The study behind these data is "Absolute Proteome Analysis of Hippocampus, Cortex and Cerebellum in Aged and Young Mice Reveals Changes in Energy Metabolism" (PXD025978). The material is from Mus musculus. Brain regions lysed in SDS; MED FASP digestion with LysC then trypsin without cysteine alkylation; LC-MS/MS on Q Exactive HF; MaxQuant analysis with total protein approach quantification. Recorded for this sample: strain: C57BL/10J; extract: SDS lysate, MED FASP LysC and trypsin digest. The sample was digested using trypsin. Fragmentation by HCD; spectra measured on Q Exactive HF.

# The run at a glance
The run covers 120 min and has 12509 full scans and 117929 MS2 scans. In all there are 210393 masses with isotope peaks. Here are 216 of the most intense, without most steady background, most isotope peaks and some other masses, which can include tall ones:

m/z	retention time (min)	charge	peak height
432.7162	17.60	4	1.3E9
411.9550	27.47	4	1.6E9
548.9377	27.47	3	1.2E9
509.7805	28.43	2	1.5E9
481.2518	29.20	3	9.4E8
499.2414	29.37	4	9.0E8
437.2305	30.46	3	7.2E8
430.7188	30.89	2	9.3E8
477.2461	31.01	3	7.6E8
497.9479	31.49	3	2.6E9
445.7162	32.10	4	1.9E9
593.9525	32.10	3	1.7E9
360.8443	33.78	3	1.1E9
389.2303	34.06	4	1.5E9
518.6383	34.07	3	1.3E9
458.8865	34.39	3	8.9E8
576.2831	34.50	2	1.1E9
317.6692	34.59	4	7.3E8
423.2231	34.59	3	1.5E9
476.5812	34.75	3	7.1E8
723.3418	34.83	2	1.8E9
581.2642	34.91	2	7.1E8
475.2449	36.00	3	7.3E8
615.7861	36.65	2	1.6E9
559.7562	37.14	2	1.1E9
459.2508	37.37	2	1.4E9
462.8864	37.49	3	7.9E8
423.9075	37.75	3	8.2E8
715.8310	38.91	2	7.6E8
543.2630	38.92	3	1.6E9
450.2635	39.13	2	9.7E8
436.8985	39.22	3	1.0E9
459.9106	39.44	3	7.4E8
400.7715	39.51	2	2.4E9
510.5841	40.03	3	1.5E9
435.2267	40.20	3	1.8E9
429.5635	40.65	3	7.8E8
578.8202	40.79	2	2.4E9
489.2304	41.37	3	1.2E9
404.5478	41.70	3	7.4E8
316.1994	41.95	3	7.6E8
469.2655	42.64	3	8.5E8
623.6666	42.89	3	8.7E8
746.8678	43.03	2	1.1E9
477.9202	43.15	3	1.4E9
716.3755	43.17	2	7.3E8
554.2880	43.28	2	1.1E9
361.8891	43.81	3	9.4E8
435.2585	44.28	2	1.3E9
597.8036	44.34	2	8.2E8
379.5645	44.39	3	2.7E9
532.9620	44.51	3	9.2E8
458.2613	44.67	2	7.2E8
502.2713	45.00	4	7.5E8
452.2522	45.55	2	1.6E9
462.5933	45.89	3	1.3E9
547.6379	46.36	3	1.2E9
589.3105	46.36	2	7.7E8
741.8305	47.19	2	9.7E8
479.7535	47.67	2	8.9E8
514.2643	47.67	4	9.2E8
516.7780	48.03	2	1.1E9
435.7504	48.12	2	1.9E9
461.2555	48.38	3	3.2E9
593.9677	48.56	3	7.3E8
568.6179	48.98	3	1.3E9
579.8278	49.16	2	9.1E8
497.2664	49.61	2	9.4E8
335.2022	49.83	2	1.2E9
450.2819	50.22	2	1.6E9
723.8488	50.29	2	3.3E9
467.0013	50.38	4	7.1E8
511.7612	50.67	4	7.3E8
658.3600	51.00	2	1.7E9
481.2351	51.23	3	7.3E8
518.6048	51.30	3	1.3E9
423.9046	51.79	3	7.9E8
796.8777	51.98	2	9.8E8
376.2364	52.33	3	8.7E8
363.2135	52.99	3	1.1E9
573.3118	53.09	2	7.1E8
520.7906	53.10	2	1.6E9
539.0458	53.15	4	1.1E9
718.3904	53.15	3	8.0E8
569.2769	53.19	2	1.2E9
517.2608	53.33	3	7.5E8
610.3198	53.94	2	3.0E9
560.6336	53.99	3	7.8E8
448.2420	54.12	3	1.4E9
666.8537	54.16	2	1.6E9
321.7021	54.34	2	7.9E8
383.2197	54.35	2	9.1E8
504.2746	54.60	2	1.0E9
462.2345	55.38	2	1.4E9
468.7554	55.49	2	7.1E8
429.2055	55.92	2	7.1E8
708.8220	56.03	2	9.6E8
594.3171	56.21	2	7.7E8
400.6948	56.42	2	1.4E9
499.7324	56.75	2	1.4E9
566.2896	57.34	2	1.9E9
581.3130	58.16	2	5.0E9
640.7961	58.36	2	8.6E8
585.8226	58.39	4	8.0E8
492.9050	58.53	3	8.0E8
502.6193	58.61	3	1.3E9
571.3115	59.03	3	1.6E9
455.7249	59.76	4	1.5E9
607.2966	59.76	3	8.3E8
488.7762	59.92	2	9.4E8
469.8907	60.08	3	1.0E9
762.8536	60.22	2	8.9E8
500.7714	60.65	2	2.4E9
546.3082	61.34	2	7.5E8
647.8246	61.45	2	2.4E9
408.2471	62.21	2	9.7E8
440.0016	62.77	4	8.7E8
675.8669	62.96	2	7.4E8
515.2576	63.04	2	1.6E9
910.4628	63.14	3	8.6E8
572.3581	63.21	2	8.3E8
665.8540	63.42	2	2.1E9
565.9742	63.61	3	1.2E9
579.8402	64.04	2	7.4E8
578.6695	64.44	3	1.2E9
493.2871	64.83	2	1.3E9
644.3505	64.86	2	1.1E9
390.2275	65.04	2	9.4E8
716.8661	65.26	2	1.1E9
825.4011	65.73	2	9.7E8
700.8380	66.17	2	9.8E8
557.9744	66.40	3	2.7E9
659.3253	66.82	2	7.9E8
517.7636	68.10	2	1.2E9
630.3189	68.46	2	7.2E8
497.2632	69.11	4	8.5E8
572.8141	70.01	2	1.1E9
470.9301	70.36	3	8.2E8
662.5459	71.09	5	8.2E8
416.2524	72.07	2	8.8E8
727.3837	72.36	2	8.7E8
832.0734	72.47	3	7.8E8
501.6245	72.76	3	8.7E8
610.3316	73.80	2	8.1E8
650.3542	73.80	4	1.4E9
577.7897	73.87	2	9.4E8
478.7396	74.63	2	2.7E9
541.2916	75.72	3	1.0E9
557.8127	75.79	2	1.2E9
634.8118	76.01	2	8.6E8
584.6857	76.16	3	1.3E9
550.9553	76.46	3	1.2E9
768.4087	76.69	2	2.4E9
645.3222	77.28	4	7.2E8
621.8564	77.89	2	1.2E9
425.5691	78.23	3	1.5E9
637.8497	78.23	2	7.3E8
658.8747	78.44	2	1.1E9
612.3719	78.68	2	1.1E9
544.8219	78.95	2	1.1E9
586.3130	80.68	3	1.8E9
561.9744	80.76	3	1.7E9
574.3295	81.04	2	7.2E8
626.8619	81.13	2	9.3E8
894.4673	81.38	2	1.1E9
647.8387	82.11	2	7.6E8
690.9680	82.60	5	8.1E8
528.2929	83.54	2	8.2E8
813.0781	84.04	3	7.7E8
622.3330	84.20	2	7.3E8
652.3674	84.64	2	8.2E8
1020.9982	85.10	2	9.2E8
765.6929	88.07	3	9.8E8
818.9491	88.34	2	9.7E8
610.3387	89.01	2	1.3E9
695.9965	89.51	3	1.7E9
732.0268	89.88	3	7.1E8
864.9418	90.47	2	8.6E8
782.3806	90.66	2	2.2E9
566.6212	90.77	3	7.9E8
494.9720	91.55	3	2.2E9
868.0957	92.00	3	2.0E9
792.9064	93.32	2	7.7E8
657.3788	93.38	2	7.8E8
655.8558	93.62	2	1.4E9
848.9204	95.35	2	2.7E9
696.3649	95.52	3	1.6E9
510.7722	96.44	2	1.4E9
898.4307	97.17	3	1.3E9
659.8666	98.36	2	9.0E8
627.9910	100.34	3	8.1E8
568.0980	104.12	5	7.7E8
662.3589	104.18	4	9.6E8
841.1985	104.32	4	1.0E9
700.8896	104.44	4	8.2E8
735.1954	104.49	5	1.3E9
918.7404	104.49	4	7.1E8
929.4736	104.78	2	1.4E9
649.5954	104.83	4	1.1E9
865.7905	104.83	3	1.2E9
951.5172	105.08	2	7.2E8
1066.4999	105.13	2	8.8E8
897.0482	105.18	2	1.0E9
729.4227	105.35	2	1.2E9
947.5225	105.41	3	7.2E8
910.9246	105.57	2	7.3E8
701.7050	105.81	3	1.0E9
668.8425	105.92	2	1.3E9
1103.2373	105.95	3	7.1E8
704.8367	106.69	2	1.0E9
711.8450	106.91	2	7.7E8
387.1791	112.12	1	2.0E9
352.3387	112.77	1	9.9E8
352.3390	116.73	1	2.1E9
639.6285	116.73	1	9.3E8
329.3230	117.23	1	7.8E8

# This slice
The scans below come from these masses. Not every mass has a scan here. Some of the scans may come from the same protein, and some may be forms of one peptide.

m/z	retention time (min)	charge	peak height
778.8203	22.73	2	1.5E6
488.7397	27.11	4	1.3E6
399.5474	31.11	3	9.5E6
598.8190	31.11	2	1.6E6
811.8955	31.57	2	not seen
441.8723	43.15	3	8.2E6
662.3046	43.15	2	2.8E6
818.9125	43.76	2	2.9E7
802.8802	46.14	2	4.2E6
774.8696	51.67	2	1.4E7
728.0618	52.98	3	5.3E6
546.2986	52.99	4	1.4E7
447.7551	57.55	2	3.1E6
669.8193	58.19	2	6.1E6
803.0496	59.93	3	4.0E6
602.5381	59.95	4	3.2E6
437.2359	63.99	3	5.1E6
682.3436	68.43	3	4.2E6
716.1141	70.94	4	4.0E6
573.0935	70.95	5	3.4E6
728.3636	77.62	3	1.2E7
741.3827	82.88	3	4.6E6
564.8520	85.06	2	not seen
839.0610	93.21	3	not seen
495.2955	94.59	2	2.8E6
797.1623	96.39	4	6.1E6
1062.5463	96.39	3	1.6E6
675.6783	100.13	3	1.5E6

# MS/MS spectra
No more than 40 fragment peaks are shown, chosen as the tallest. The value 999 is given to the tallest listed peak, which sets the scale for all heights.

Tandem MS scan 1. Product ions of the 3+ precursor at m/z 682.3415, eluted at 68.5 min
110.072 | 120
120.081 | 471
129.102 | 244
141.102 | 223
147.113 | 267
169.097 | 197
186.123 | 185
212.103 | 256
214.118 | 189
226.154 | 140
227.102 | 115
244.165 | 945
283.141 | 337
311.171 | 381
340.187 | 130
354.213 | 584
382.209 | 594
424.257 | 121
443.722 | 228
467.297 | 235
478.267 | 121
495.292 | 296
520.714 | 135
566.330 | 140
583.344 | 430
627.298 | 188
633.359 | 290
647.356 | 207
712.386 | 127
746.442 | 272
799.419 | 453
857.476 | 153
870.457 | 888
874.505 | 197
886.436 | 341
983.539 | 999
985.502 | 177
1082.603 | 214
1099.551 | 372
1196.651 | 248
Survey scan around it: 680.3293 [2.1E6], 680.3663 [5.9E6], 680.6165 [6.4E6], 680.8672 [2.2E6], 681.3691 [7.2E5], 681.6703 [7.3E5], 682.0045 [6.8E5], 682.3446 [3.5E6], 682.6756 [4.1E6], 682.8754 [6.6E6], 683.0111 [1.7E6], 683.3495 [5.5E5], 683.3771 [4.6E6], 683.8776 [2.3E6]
Suggested sequence: FPENMGHGSTIQLSANTLK, tentative, 60%
What each peak is: immonium H = 110.072, immonium F = 120.081, y1-H2O = 129.102, y1 = 147.113, b10-H2O^2 = 520.714, y6 = 633.359, y7 = 746.442, y8-NH3 = 857.476, y8 = 874.505
Probable co-eluting peptide: APNVLASEPEIPK/2 at m/z 682.88, with b2 = 169.097, y2 = 244.165, b3 = 283.141, b4 = 382.209, b5 = 495.292, b6 = 566.330, y5 = 583.344, y6 = 712.386, y7 = 799.419, y8 = 870.457, y9 = 983.539, y10 = 1082.603, y11 = 1196.651

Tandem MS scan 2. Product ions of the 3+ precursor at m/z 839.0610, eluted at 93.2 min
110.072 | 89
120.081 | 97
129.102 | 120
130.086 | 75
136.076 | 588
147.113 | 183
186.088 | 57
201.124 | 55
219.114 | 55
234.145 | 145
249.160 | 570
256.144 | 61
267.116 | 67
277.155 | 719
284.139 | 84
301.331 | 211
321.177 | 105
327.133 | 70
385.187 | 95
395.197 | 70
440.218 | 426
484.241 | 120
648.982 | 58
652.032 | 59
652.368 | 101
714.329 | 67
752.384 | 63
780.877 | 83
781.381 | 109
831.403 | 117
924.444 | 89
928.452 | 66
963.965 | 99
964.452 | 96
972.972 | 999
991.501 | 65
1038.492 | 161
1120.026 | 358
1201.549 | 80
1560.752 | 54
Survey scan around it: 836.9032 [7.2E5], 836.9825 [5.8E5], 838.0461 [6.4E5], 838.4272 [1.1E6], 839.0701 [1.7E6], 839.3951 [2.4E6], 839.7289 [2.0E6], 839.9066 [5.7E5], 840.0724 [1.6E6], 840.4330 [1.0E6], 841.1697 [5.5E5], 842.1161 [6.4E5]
Suggested sequence: IYYMPWTPYRTDTLTEYSSK, fairly confident, 90%
What each peak is: y1-H2O = 129.102, y1-NH3 = 130.086, immonium Y = 136.076, y1 = 147.113, y2 = 234.145, a2 = 249.160, int. PW-CO = 256.144, b2 = 277.155, int. PW = 284.139, y3 = 321.177, int. YY = 327.133, int. PWT = 385.187, b3 = 440.218, y4 = 484.241, y6 = 714.329, y13^2 = 780.877, y13^2 isotope = 781.381, y14^2 = 831.403, y15^2 = 924.444, y16-H2O^2 = 963.965, y16-NH3^2 = 964.452, y16^2 = 972.972, y17^2 = 1038.492, y18^2 = 1120.026, y19^2 = 1201.549, y13 = 1560.752

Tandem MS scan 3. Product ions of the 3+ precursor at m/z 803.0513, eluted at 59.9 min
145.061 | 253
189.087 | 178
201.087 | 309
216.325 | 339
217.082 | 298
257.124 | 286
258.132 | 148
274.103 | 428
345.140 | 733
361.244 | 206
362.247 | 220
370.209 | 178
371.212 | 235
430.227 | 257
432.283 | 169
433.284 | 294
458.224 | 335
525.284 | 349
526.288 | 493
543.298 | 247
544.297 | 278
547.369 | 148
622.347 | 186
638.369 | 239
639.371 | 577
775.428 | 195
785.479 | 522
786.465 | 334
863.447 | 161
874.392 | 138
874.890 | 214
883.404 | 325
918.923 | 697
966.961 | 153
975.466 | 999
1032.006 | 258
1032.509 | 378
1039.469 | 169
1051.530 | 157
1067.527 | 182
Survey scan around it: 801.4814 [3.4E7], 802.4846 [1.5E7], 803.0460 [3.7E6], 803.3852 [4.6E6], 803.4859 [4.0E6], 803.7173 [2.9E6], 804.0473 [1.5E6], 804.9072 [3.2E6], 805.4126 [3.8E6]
Suggested sequence: SGEAIIANANYHDTSPYRWGGK, fairly confident, 90%
What each peak is: b2 = 145.061, int. TS = 189.087, int. EA = 201.087, int. DT = 217.082, int. ANA = 257.124, b3 = 274.103, b4 = 345.140, int. IANA = 370.209, a5 = 430.227, b5 = 458.224, y7 = 863.447, y15-H2O^2 = 874.392, y15-NH3^2 = 874.890, y15^2 = 883.404, y16^2 = 918.923, y17-NH3^2 = 966.961, y17^2 = 975.466, y18^2 = 1032.006, y18^2 isotope = 1032.509, y9 = 1051.530, y19^2 = 1067.527

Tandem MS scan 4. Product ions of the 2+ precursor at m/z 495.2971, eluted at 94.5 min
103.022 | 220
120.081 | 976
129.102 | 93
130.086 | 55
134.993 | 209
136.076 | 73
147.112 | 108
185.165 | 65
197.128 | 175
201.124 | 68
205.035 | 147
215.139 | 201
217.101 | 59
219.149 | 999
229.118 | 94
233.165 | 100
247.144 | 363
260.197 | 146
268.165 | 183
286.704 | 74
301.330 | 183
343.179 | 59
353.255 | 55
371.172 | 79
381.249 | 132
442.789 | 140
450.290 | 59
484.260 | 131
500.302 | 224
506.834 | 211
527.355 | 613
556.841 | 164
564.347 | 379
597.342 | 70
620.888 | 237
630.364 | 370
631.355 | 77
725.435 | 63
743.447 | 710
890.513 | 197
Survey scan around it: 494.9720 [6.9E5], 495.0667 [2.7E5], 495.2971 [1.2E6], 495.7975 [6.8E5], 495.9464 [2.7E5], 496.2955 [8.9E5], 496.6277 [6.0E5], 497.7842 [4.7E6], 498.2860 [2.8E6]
Suggested sequence: VFLCPGLLK, confident, 99%
What each peak is: immonium F = 120.081, y1-H2O = 129.102, y1-NH3 = 130.086, y1 = 147.112, int. LC = 217.101, a2 = 219.149, b2 = 247.144, y2 = 260.197, int. PGL = 268.165, int. LCPG = 371.172, int. PGLL = 381.249, y5 = 527.355, y6 = 630.364, y7 = 743.447, y8 = 890.513

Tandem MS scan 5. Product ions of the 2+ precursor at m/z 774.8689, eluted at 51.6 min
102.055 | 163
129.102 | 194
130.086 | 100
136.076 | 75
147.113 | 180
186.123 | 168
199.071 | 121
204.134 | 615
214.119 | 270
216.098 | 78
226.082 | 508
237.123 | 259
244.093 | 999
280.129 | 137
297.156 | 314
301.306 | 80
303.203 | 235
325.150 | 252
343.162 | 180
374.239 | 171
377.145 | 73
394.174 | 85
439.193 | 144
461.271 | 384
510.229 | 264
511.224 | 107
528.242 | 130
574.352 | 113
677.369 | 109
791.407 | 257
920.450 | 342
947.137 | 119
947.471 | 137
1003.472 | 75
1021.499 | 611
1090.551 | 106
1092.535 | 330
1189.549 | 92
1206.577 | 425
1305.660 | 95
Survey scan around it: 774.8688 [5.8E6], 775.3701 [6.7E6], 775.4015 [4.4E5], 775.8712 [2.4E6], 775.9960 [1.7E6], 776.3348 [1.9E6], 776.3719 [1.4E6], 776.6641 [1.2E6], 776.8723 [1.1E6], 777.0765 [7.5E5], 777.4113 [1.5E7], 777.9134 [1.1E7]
Suggested sequence: ENVNATENCISAVGK, confident, 99%
What each peak is: a1 = 102.055, y1-H2O = 129.102, y1-NH3 = 130.086, y1 = 147.113, y2-H2O = 186.123, y2 = 204.134, int. NV = 214.119, a2 = 216.098, b2-H2O = 226.082, b2 = 244.093, y3 = 303.203, b3-H2O = 325.150, b3 = 343.162, y4 = 374.239, b4-H2O = 439.193, y5 = 461.271, b5-H2O = 510.229, b5 = 528.242, y6 = 574.352, y7 = 677.369, y8 = 791.407, y9 = 920.450, y10 = 1021.499, y11 = 1092.535, y12-NH3 = 1189.549, y12 = 1206.577

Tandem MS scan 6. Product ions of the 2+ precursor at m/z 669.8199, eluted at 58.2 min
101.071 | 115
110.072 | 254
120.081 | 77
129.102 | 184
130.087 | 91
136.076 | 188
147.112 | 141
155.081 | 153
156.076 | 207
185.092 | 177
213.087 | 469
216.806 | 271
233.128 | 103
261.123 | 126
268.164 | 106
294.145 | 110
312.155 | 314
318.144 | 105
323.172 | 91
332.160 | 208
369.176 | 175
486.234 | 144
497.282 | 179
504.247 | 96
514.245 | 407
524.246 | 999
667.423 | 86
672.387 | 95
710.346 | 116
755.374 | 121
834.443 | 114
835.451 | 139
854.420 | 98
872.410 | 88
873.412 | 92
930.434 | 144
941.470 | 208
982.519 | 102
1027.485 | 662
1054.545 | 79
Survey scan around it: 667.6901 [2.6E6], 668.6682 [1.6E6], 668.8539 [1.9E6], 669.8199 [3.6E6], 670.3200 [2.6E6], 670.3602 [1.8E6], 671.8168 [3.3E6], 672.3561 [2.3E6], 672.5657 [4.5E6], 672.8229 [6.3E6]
Suggested sequence: DPVPGYSVPAAEH, confident, 99%
What each peak is: immonium H = 110.072, immonium Y = 136.076, int. PG = 155.081, y1 = 156.076, a2 = 185.092, b2 = 213.087, int. VPA = 268.164, b3-H2O = 294.145, b3 = 312.155, int. PGY = 318.144, int. PAAE = 369.176, int. PGYSV = 504.247, y10^2 = 514.245, y5 = 524.246, y7 = 710.346, y8 = 873.412, y9 = 930.434, y10 = 1027.485

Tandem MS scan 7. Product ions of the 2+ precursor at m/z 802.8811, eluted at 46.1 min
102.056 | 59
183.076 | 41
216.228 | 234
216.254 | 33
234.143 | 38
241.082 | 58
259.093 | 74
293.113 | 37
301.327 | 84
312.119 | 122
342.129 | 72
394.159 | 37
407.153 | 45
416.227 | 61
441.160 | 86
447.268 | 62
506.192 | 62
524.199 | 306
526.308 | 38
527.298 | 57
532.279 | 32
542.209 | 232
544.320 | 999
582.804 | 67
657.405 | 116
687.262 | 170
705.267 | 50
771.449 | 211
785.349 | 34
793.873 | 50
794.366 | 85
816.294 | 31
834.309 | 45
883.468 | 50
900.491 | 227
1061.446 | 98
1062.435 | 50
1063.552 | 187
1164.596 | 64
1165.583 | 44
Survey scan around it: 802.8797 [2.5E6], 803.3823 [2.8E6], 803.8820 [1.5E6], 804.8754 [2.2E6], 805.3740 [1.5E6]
Suggested sequence: [Gln->pyro-Glu]-QAEETYENIPGRSK, confident, 99%
What each peak is: immonium E = 102.056, b2 = 183.076, y2 = 234.143, int. EE-H2O = 241.082, int. EE = 259.093, int. YE = 293.113, b3 = 312.119, int. ETY = 394.159, int. YEN = 407.153, b4 = 441.160, y4 = 447.268, b5-H2O = 524.199, y5-H2O = 526.308, y5-NH3 = 527.298, y9^2 = 532.279, b5 = 542.209, y5 = 544.320, y10^2 = 582.804, y6 = 657.405, b6-H2O = 687.262, b6 = 705.267, y7 = 771.449, precursor-H2O^2 = 793.873, precursor-NH3^2 = 794.366, b7-H2O = 816.294, b7 = 834.309, y8-NH3 = 883.468, y8 = 900.491, b9 = 1061.446, y9 = 1063.552, y10 = 1164.596

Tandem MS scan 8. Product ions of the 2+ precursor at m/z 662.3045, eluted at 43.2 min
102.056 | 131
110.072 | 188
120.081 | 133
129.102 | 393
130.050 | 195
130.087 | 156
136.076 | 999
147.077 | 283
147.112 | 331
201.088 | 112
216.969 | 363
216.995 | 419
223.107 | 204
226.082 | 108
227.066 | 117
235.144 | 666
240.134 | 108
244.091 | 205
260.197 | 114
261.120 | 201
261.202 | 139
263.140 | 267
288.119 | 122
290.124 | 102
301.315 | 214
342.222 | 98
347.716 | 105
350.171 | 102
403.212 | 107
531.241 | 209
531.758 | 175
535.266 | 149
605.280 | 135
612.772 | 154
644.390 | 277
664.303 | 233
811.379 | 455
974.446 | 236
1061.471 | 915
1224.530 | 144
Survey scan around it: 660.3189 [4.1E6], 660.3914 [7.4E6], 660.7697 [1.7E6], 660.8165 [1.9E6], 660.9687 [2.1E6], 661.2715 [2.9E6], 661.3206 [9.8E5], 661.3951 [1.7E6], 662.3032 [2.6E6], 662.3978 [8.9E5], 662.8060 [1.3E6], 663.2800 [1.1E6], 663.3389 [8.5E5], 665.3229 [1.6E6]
Suggested sequence: VYSYFECREK, confident, 99%
What each peak is: immonium E = 102.056, immonium F = 120.081, y1-H2O = 129.102, y1-NH3 = 130.087, immonium Y = 136.076, y1 = 147.112, a2 = 235.144, b2 = 263.140, b3 = 350.171, y8^2 = 531.241, y4 = 535.266, y9^2 = 612.772, y5 = 664.303, y6 = 811.379, y7 = 974.446, y8 = 1061.471, y9 = 1224.530

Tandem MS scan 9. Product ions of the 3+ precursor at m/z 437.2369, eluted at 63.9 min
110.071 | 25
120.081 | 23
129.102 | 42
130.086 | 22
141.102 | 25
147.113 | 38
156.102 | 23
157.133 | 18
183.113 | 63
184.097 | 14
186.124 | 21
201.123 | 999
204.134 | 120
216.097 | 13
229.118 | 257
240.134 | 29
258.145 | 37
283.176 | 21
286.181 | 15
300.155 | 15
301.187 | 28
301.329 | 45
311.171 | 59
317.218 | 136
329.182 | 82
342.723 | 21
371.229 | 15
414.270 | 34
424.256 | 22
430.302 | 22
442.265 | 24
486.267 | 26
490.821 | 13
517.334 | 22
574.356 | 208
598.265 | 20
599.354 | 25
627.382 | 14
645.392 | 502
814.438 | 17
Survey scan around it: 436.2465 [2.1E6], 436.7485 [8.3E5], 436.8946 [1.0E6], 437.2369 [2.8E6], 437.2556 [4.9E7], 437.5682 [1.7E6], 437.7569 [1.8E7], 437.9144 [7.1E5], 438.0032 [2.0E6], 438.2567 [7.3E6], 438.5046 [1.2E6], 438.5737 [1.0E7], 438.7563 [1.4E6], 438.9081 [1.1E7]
Suggested sequence: LTRDLLNCSFK, fairly confident, 90%
What each peak is: immonium F = 120.081, y1-H2O = 129.102, y1-NH3 = 130.086, y1 = 147.113, b3^2 = 186.124, b4 = 486.267, y5 = 598.265, b5 = 599.354

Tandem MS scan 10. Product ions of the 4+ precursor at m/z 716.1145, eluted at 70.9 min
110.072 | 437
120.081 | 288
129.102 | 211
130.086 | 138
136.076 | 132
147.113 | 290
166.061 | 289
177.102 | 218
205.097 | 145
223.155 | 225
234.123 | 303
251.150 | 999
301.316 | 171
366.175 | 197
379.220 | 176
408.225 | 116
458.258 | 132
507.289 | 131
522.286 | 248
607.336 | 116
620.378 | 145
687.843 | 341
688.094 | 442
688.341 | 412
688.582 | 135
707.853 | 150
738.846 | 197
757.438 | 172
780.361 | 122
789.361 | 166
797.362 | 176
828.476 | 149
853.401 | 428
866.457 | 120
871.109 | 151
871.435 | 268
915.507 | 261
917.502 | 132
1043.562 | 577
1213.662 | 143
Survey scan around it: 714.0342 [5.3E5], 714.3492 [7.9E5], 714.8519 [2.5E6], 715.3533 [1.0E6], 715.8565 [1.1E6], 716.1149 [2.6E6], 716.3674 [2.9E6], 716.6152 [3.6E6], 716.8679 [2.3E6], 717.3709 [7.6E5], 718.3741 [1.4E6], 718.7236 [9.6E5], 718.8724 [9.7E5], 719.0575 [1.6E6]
Suggested sequence: LHDFGYRGVSSQETAGIGASAHLVNFK, confident, 99%
What each peak is: immonium H = 110.072, immonium F = 120.081, y1-H2O = 129.102, y1-NH3 = 130.086, immonium Y = 136.076, y1 = 147.113, int. FG-CO = 177.102, int. FG = 205.097, a2 = 223.155, b2 = 251.150, b3 = 366.175, y6^2 = 379.220, y3 = 408.225, y8^2 = 458.258, y4 = 507.289, y10^2 = 522.286, y12^2 = 607.336, y5 = 620.378, y26^4 = 687.843, y26^4 isotope = 688.094, y26^4 2nd isotope = 688.341, b13^2 = 738.846, y6 = 757.438, b14-H2O^2 = 780.361, b14^2 = 789.361, y7 = 828.476, b16^2 = 853.401, y25^3 = 871.109, b7-H2O = 871.435, y8 = 915.507, y10 = 1043.562, y12 = 1213.662

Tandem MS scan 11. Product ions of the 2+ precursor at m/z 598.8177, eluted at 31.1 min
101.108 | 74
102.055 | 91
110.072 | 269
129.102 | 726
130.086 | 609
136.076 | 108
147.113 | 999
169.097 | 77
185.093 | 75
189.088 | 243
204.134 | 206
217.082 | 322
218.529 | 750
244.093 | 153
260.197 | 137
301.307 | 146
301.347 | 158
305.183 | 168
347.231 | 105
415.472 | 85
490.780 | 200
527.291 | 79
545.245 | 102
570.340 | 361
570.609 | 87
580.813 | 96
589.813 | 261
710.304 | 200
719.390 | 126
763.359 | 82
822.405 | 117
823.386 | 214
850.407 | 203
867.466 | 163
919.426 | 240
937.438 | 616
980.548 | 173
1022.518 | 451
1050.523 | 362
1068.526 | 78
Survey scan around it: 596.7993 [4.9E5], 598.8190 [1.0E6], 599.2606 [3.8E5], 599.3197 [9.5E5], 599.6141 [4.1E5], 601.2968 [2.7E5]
Suggested sequence: SELNRYSSLK, confident, 99%
What each peak is: immonium K = 101.108, immonium E = 102.055, y1-H2O = 129.102, y1-NH3 = 130.086, immonium Y = 136.076, y1 = 147.113, a2 = 189.088, b2 = 217.082, y2 = 260.197, y3 = 347.231, y8^2 = 490.780, precursor-H2O^2 = 589.813, b7 = 850.407, y7 = 867.466, b8-H2O = 919.426, b8 = 937.438, y8 = 980.548, b9 = 1050.523
Probable co-eluting peptide: GDAMIM[Oxidation]EETGK/2 at m/z 599.26, with y2 = 204.134, b3 = 244.093, y3 = 305.183, y6 = 710.304, y7 = 823.386

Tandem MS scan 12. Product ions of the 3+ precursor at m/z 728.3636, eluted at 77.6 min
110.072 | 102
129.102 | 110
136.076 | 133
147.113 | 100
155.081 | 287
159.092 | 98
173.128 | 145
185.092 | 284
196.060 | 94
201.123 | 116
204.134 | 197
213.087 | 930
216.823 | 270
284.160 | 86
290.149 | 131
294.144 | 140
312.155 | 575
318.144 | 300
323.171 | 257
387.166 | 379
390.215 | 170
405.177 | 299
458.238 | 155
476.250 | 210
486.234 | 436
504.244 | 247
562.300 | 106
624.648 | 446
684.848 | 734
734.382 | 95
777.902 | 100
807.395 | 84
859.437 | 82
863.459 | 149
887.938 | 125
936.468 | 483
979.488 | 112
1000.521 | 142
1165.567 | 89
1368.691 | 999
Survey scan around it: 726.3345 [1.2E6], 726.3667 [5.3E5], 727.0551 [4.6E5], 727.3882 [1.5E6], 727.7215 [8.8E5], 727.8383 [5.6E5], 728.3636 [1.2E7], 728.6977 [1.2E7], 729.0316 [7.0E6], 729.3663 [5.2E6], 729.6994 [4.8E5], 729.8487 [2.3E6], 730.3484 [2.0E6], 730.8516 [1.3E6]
Against scan 6, the neutral mass is about 844.44 Da heavier. Shared peaks include scan 6's b2 and b3. Shifted by that mass, divided by the ion's charge: scan 6's y1 to 1000.521 (y9 here), y5 to 1368.691 (y13 here), y10^2 to 936.468 (y18^2 here).
Suggested sequence: DPVPGYSVPAAEHSTITAWGK, confident, 99%
What each peak is: immonium H = 110.072, y1-H2O = 129.102, immonium Y = 136.076, y1 = 147.113, int. PG = 155.081, immonium W = 159.092, a2 = 185.092, y2 = 204.134, b2 = 213.087, a3 = 284.160, b3-H2O = 294.144, b3 = 312.155, int. PGY = 318.144, y3 = 390.215, int. PGYS = 405.177, int. PGYSV = 504.244, y5 = 562.300, y18^3 = 624.648, y13^2 = 684.848, y14^2 = 734.382, y15^2 = 777.902, y16^2 = 859.437, y8 = 863.459, y17^2 = 887.938, y18^2 = 936.468, y9 = 1000.521, y13 = 1368.691

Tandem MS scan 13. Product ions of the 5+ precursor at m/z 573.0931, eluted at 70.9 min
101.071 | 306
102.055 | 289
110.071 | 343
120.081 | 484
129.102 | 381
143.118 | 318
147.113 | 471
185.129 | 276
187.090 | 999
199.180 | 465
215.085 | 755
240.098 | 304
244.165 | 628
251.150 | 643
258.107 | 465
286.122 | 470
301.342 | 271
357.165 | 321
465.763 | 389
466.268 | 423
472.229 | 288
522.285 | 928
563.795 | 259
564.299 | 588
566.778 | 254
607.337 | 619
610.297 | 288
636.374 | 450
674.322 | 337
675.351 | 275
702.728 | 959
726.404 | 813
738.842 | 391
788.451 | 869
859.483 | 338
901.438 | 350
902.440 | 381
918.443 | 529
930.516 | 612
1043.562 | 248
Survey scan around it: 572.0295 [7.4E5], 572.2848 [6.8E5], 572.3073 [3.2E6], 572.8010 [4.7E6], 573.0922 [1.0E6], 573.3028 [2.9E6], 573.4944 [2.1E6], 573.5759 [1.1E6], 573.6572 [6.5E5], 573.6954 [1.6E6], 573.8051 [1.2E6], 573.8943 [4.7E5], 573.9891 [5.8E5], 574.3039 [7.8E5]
The same neutral mass as scan 10, at another charge and at about the same time. Shared peaks include scan 10's b2, b13^2, y1, y10, y10^2 and y12^2.
Suggested sequence: LHDFGYRGVSSQETAGIGASAHLVNFK, fairly confident, 90%
What each peak is: immonium Q = 101.071, immonium E = 102.055, immonium H = 110.071, immonium F = 120.081, y1-H2O = 129.102, y1 = 147.113, b2 = 251.150, y10^2 = 522.285, b10^2 = 566.778, y12^2 = 607.337, b11^2 = 610.297, b12^2 = 674.322, b13^2 = 738.842, y10 = 1043.562

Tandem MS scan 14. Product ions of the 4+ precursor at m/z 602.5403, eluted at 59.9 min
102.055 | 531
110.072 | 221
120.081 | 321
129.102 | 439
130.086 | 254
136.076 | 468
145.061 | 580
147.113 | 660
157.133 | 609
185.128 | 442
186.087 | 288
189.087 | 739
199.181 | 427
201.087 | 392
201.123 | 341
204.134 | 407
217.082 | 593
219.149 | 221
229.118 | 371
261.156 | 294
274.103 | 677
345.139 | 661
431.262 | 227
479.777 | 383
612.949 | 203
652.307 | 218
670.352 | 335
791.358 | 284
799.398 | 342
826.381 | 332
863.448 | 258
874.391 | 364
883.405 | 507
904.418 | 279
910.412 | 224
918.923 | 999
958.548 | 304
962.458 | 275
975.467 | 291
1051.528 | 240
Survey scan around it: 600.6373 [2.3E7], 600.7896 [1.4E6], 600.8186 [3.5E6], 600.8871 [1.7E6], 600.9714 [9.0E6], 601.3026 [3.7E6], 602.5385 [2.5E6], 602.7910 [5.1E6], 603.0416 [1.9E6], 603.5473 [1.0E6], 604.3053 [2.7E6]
Same neutral mass as scan 3, in a different charge state and at about the same time. Recurring here: that scan's b2, b3, b4, y7, y9, y15^2, y16^2 and y17^2.
Suggested sequence: SGEAIIANANYHDTSPYRWGGK, confident, 99%
What each peak is: immonium E = 102.055, immonium H = 110.072, y1-H2O = 129.102, y1-NH3 = 130.086, immonium Y = 136.076, b2 = 145.061, y1 = 147.113, int. AI-CO = 157.133, int. AI = 185.128, int. AN = 186.087, int. TS = 189.087, int. EA = 201.087, y2 = 204.134, int. DT = 217.082, y3 = 261.156, b3 = 274.103, b4 = 345.139, y16^3 = 612.949, y11^2 = 652.307, y14^2 = 826.381, y7 = 863.448, y15-H2O^2 = 874.391, y15^2 = 883.405, y16-NH3^2 = 910.412, y16^2 = 918.923, y17^2 = 975.467, y9 = 1051.528

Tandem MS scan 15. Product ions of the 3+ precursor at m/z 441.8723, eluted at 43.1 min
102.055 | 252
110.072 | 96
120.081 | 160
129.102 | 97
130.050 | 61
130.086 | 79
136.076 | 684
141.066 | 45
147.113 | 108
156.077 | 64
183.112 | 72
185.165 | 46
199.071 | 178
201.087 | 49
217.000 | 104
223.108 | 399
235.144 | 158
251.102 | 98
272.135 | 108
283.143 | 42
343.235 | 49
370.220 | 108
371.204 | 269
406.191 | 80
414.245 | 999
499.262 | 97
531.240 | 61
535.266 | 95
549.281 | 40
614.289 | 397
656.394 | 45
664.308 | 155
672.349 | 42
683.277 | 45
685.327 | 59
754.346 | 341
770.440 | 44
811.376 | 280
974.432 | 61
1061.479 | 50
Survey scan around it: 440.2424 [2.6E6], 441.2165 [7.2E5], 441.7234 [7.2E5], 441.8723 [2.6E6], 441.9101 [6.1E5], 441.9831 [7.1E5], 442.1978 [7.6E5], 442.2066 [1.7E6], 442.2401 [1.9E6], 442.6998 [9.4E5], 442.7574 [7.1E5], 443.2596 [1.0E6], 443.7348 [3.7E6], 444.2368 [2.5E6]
The same neutral mass as scan 8, at another charge and at about the same time. The peaks in common include scan 8's y1, y4, y5, y6, y7, y8 and y8^2.
Suggested sequence: VYSYFECREK, confident, 99%
What each peak is: immonium E = 102.055, immonium F = 120.081, y1-H2O = 129.102, y1-NH3 = 130.086, immonium Y = 136.076, y1 = 147.113, int. YS-CO = 223.108, a2 = 235.144, int. YS = 251.102, y6^2 = 406.191, y3-H2O = 414.245, y8^2 = 531.240, y4 = 535.266, y5 = 664.308, y6 = 811.376, y7 = 974.432, y8 = 1061.479

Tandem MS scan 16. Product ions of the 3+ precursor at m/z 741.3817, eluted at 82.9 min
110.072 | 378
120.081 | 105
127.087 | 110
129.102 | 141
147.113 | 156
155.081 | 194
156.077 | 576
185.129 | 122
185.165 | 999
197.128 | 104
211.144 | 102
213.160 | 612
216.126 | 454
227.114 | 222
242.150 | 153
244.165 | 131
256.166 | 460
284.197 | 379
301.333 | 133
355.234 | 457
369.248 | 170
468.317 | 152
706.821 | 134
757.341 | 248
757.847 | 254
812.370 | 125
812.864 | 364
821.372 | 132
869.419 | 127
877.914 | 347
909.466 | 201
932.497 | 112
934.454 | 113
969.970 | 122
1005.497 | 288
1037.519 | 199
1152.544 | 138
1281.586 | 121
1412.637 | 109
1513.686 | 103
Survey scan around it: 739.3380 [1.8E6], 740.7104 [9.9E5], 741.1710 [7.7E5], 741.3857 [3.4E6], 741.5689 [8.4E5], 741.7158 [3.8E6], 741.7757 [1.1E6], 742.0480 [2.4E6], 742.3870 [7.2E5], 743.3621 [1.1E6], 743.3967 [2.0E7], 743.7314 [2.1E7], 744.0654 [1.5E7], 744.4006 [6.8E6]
Suggested sequence: VIAALLQTMEDQGNQRVQAH, confident, 99%
What each peak is: immonium H = 110.072, y1 = 156.077, int. IA = 185.129, a2 = 185.165, b2 = 213.160, y2 = 227.114, int. LQ = 242.150, int. IAA = 256.166, b3 = 284.197, b4 = 355.234, int. IAAL = 369.248, b5 = 468.317, y12^2 = 706.821, y13^2 = 757.341, y13^2 isotope = 757.847, y14-H2O^2 = 812.370, y14-NH3^2 = 812.864, y14^2 = 821.372, y15^2 = 877.914, y8 = 909.466, y16^2 = 934.454, y17^2 = 969.970, y18^2 = 1005.497, y9 = 1037.519, y10 = 1152.544, y11 = 1281.586, y12 = 1412.637, y13 = 1513.686

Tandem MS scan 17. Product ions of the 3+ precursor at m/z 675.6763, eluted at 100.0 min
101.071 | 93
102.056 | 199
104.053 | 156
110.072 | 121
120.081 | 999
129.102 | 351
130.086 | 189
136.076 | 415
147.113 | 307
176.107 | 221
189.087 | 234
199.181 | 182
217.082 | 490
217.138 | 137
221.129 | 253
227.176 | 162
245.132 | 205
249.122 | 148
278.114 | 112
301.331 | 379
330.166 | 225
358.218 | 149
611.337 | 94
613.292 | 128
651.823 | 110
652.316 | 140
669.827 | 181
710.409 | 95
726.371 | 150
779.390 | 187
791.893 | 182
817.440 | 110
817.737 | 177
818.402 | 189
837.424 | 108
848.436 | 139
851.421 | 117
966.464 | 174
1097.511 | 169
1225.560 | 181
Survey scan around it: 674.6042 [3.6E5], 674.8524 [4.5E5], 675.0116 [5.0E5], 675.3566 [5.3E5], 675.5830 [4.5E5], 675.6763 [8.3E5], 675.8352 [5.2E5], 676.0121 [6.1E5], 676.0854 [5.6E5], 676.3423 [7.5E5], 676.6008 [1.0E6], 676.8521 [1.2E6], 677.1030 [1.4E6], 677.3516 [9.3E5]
Suggested sequence: SELLMIIQMETQSSMRK, confident, 99%
What each peak is: immonium Q = 101.071, immonium E = 102.056, immonium M = 104.053, y1-H2O = 129.102, y1-NH3 = 130.086, y1 = 147.113, a2 = 189.087, b2 = 217.082, b3 = 330.166, int. LLM = 358.218, y10^2 = 613.292, y11^2 = 669.827, y12^2 = 726.371, y13^2 = 791.893, y7 = 837.424, y14^2 = 848.436, y8 = 966.464, y9 = 1097.511, y10 = 1225.560

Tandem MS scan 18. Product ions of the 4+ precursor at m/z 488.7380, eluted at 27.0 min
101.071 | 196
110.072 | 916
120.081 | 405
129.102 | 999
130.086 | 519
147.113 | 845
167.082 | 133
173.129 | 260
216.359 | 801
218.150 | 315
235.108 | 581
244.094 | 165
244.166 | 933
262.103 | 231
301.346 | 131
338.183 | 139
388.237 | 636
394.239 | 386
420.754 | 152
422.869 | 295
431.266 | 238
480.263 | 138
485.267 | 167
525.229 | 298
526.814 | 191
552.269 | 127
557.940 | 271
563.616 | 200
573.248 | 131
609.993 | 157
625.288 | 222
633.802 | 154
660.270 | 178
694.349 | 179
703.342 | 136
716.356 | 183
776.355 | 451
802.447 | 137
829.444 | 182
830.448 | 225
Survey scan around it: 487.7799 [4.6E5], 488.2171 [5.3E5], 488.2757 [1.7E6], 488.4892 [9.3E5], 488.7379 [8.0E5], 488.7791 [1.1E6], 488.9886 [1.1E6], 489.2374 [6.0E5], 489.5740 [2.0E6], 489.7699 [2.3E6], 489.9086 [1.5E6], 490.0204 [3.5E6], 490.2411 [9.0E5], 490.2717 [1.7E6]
Suggested sequence: no reliable match

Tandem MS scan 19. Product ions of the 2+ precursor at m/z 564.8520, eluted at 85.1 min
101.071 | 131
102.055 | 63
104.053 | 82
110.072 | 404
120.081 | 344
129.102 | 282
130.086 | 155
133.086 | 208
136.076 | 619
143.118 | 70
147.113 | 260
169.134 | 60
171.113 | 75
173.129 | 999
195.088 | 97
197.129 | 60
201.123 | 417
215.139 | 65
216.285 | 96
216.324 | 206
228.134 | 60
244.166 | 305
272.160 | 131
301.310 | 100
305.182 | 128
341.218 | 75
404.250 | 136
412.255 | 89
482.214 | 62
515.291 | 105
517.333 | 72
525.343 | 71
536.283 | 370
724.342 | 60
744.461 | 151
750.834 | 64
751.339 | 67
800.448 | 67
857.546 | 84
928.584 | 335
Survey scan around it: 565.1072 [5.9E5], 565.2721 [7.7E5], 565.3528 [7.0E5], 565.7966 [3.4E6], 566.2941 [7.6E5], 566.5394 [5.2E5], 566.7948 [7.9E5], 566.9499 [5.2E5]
Suggested sequence: TVALNLLVTGK, confident, 99%
What each peak is: y1-H2O = 129.102, y1-NH3 = 130.086, int. VA-CO = 143.118, y1 = 147.113, int. VA = 171.113, a2 = 173.129, b2 = 201.123, int. LN = 228.134, a3 = 244.166, b3 = 272.160, y3 = 305.182, int. LNL = 341.218, y4 = 404.250, int. ALNL = 412.255, y5 = 517.333, y7 = 744.461, y8 = 857.546, y9 = 928.584

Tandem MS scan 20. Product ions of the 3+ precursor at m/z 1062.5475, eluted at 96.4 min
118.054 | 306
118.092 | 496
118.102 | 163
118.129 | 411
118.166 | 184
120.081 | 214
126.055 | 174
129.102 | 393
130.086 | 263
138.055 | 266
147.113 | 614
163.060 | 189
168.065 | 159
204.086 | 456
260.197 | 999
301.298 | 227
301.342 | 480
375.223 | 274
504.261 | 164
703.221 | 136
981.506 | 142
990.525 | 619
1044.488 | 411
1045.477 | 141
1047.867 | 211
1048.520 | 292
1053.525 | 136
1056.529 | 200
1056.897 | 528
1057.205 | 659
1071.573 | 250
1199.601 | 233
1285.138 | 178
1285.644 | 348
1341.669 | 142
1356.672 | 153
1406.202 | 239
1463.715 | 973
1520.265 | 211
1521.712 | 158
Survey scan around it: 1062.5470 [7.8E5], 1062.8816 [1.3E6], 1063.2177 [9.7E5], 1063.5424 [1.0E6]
Suggested sequence: TDIVRENTDNIQLEVARLSTEGNLEDLK, fairly confident, 90%
What each peak is: y1-H2O = 129.102, y1-NH3 = 130.086, y1 = 147.113, y2 = 260.197, y3 = 375.223, y4 = 504.261, b9 = 1044.488, precursor-H2O^3 = 1056.529, y19^2 = 1071.573, b21^2 = 1199.601, b23^2 = 1285.138, b23^2 isotope = 1285.644, b24^2 = 1341.669, b25^2 = 1406.202, b26^2 = 1463.715, b27^2 = 1520.265

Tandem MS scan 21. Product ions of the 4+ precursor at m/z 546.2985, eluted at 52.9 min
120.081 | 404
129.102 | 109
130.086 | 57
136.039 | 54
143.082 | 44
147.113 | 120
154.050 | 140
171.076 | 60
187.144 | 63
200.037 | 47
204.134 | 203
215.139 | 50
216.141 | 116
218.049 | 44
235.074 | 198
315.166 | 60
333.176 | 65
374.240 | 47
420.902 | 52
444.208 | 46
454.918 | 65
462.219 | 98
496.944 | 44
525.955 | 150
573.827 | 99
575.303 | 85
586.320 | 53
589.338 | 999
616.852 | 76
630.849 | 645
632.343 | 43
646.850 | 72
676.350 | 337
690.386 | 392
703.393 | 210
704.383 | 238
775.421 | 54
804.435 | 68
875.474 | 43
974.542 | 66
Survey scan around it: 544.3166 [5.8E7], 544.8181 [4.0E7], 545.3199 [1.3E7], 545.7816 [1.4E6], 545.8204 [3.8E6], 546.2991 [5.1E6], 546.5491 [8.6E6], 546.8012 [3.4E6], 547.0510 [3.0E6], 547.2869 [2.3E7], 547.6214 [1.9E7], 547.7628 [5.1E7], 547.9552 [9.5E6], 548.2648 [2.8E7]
Suggested sequence: GRLSLHRTPAGNFVTLEEGK, fairly confident, 90%
What each peak is: immonium F = 120.081, y1-H2O = 129.102, y1-NH3 = 130.086, y1 = 147.113, int. TL-CO = 187.144, y2 = 204.134, int. TL = 215.139, y3-H2O = 315.166, y3 = 333.176, b12^3 = 420.902, y4-H2O = 444.208, y4 = 462.219, b11^2 = 573.827, y5 = 575.303, b12^2 = 630.849, y6 = 676.350, b13^2 = 704.383, y7 = 775.421, b15^2 = 804.435

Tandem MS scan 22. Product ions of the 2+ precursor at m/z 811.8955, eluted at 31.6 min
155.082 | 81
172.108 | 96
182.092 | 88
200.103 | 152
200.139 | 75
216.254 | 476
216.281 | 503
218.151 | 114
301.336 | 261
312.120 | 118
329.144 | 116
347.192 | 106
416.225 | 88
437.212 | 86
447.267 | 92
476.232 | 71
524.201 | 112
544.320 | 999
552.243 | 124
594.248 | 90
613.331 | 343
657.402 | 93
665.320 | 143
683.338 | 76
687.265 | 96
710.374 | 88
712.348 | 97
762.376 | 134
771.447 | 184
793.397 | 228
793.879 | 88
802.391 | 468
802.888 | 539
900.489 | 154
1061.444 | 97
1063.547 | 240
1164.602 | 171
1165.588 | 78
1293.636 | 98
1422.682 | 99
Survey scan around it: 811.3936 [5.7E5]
Suggested sequence: QAEETYENIPGRSK selected as M+1, confident, 99%
What each peak is: int. PG = 155.082, a2 = 172.108, b2-H2O = 182.092, b2 = 200.103, b3-NH3 = 312.120, b3 = 329.144, y4 = 447.267, y5 = 544.320, y6 = 657.402, y7 = 771.447, precursor-H2O^2 = 802.391, precursor-NH3^2 = 802.888, y8 = 900.489, b9-NH3 = 1061.444, y9 = 1063.547, y10 = 1164.602, y11 = 1293.636, y12 = 1422.682

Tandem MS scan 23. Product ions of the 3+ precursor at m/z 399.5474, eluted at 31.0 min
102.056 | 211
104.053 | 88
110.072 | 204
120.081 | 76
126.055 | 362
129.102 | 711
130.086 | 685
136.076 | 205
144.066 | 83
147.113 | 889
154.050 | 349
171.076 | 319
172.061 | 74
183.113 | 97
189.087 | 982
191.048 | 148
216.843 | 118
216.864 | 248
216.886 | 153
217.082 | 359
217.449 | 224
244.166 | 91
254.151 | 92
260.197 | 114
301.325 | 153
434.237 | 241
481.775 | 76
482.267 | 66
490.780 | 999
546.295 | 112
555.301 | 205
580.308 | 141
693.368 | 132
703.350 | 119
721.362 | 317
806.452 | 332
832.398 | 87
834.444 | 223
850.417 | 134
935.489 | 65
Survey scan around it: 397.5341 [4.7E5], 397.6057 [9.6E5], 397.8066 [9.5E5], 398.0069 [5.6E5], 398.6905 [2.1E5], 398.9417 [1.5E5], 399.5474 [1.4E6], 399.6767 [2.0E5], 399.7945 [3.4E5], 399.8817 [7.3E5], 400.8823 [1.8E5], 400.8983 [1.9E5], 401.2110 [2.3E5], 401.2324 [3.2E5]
The same neutral mass as scan 11, in a different charge state and at about the same time. The peaks in common include that scan's b2, y1, y2 and y8^2.
Suggested sequence: SELNRYSSLK, confident, 99%
What each peak is: immonium E = 102.056, y1-H2O = 129.102, y1-NH3 = 130.086, immonium Y = 136.076, y1 = 147.113, a2 = 189.087, b2 = 217.082, y2 = 260.197, y7^2 = 434.237, y8-H2O^2 = 481.775, y8-NH3^2 = 482.267, y8^2 = 490.780, y9-H2O^2 = 546.295, y9^2 = 555.301, b7-H2O = 832.398

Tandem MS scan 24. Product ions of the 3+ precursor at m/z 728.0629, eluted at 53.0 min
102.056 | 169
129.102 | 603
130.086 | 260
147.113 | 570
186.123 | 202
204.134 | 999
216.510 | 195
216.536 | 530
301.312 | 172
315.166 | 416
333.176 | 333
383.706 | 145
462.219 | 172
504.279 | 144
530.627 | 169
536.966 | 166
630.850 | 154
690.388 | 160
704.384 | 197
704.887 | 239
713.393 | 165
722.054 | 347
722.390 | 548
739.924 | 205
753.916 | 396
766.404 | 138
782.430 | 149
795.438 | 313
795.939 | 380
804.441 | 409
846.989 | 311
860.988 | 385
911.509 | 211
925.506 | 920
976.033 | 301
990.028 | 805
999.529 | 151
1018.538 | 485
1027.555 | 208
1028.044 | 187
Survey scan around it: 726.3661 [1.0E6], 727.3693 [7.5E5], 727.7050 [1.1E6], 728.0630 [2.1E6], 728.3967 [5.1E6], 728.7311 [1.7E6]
The same neutral mass as scan 21, at another charge and at about the same time. Shared peaks include that scan's b12^2, b13^2, b15^2, y1, y2, y3 and y4.
Suggested sequence: GRLSLHRTPAGNFVTLEEGK, fairly confident, 90%
What each peak is: immonium E = 102.056, y1-H2O = 129.102, y1-NH3 = 130.086, y1 = 147.113, y2-H2O = 186.123, y2 = 204.134, y3-H2O = 315.166, y3 = 333.176, y4 = 462.219, b12^2 = 630.850, b13^2 = 704.384, b13^2 isotope = 704.887, precursor-H2O^3 = 722.054, precursor-NH3^3 = 722.390, b14^2 = 753.916, b15-H2O^2 = 795.438, b15-H2O^2 isotope = 795.939, b15^2 = 804.441, b16^2 = 860.988, b17^2 = 925.506, b18^2 = 990.028, b19^2 = 1018.538

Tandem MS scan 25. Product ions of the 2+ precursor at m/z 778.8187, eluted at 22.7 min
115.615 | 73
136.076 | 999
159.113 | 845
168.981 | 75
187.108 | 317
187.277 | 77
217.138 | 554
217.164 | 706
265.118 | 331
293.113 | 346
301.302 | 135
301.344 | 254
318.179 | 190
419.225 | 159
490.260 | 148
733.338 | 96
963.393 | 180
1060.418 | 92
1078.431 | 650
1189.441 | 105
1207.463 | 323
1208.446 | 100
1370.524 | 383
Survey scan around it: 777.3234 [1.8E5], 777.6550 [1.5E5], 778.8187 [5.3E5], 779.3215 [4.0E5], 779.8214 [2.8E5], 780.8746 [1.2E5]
Suggested sequence: SVYEDDDNEATGNK, confident, 99%
What each peak is: immonium Y = 136.076, a2 = 159.113, b2 = 187.108, int. YE-CO = 265.118, int. YE = 293.113, y3 = 318.179, y4 = 419.225, y5 = 490.260, y7 = 733.338, y9 = 963.393, y10-H2O = 1060.418, y10 = 1078.431, y11-H2O = 1189.441, y11 = 1207.463, y12 = 1370.524

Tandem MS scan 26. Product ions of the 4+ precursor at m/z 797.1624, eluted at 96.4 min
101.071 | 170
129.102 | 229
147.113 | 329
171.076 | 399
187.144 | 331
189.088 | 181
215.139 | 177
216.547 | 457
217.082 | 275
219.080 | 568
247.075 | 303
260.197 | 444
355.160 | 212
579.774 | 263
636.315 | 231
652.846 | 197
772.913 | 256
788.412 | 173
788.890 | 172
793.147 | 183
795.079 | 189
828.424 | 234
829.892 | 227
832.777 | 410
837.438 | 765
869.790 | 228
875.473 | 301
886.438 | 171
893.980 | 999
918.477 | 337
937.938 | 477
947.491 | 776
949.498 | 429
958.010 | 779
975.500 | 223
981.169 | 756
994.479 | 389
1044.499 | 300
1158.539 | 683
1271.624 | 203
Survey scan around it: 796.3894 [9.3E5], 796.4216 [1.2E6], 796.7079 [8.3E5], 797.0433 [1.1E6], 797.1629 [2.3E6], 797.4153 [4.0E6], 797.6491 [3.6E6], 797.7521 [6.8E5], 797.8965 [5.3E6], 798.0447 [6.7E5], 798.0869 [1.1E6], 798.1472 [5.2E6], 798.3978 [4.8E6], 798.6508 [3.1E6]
Same neutral mass as scan 20, in a different charge state and at about the same time. Recurring here: that scan's b9, y1 and y2.
Suggested sequence: TDIVRENTDNIQLEVARLSTEGNLEDLK, fairly confident, 90%
What each peak is: immonium Q = 101.071, y1-H2O = 129.102, y1 = 147.113, a2 = 189.088, b2 = 217.082, y2 = 260.197, b10^2 = 579.774, b11^2 = 636.315, y14^2 = 772.913, y7 = 788.412, b7 = 828.424, y15^2 = 837.438, y16^2 = 893.980, y17-NH3^2 = 949.498, y17^2 = 958.010, b17-H2O^2 = 975.500, b9 = 1044.499, b10 = 1158.539, b11 = 1271.624

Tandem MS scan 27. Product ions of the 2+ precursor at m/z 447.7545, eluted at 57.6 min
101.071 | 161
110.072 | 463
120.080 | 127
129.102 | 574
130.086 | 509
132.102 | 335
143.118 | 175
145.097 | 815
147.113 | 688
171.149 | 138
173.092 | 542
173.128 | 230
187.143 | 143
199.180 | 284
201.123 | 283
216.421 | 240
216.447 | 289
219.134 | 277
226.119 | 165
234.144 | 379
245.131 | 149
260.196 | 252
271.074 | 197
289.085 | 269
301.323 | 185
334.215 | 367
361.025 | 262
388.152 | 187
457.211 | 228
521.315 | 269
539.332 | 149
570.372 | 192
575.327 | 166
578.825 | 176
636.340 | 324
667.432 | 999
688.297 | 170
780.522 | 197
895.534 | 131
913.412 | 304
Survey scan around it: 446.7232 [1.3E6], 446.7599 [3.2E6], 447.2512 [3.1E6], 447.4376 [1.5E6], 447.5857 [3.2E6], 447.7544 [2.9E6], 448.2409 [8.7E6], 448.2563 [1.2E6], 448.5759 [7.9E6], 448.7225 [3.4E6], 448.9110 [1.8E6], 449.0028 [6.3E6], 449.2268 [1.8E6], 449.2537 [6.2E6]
Suggested sequence: GPAHLVTSL, fairly confident, 90%
What each peak is: immonium H = 110.072, y1 = 132.102, y2-H2O = 201.123, y2 = 219.134, b3 = 226.119, b6 = 575.327

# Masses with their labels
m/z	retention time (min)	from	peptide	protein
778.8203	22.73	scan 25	SVYEDDDNEATGNK	Adgrl3
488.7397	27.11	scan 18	unknown	-
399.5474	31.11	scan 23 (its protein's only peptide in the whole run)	SELNRYSSLK	Shisa7 (rests on one peptide)
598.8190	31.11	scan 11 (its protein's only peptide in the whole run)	SELNRYSSLK	Shisa7 (rests on one peptide)
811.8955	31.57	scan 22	QAEETYENIPGRSK selected as M+1	Ipo5
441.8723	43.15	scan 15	VYSYFECREK	Nampt
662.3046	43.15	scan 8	VYSYFECREK	Nampt
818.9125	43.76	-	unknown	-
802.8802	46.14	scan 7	[Gln->pyro-Glu]-QAEETYENIPGRSK	Ipo5
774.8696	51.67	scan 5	ENVNATENCISAVGK	Ipo5
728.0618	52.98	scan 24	GRLSLHRTPAGNFVTLEEGK	Nampt
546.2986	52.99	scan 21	GRLSLHRTPAGNFVTLEEGK	Nampt
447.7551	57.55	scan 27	GPAHLVTSL	Adgrl3
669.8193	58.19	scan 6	DPVPGYSVPAAEH	Nampt
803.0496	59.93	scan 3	SGEAIIANANYHDTSPYRWGGK	Adgrl3
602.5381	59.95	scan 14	SGEAIIANANYHDTSPYRWGGK	Adgrl3
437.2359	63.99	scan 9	LTRDLLNCSFK	Nampt
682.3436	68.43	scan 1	FPENMGHGSTIQLSANTLK (uncertain)	Adgrl3, if the peptide is right
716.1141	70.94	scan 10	LHDFGYRGVSSQETAGIGASAHLVNFK	Nampt
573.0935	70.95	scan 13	LHDFGYRGVSSQETAGIGASAHLVNFK	Nampt
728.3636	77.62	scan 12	DPVPGYSVPAAEHSTITAWGK	Nampt
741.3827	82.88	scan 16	VIAALLQTMEDQGNQRVQAH	Ipo5
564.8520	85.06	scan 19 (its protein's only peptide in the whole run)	TVALNLLVTGK	Nxph3 (rests on one peptide)
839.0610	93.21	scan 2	IYYMPWTPYRTDTLTEYSSK	Adgrl3
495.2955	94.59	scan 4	VFLCPGLLK	Adgrl3
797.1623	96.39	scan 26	TDIVRENTDNIQLEVARLSTEGNLEDLK	Adgrl3
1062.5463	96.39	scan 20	TDIVRENTDNIQLEVARLSTEGNLEDLK	Adgrl3
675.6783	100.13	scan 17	SELLMIIQMETQSSMRK	Ipo5

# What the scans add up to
- Scans 2, 3, 4, 14, 20, 25, 26 and 27: 6 peptides of Adhesion G protein-coupled receptor L3 (Adgrl3, Q80TS3). These scans cover residues 200-208, 237-256, 307-328, 393-406, 755-782 and 1529-1537 of its 1537 residues. Scan 1 may belong here too.
- Scans 5, 7, 16, 17 and 22: 4 peptides of Importin-5 (Ipo5, Q8BKC5). These scans cover residues 28-41, 91-107, 442-461 and 964-978 of its 1097 residues.
- Scans 6, 8, 9, 10, 12, 13, 15, 21 and 24: 6 peptides of Nicotinamide phosphoribosyltransferase (Nampt, Q99KQ4). These scans cover residues 33-42, 190-216, 235-255, 390-400 and 428-447 of its 491 residues.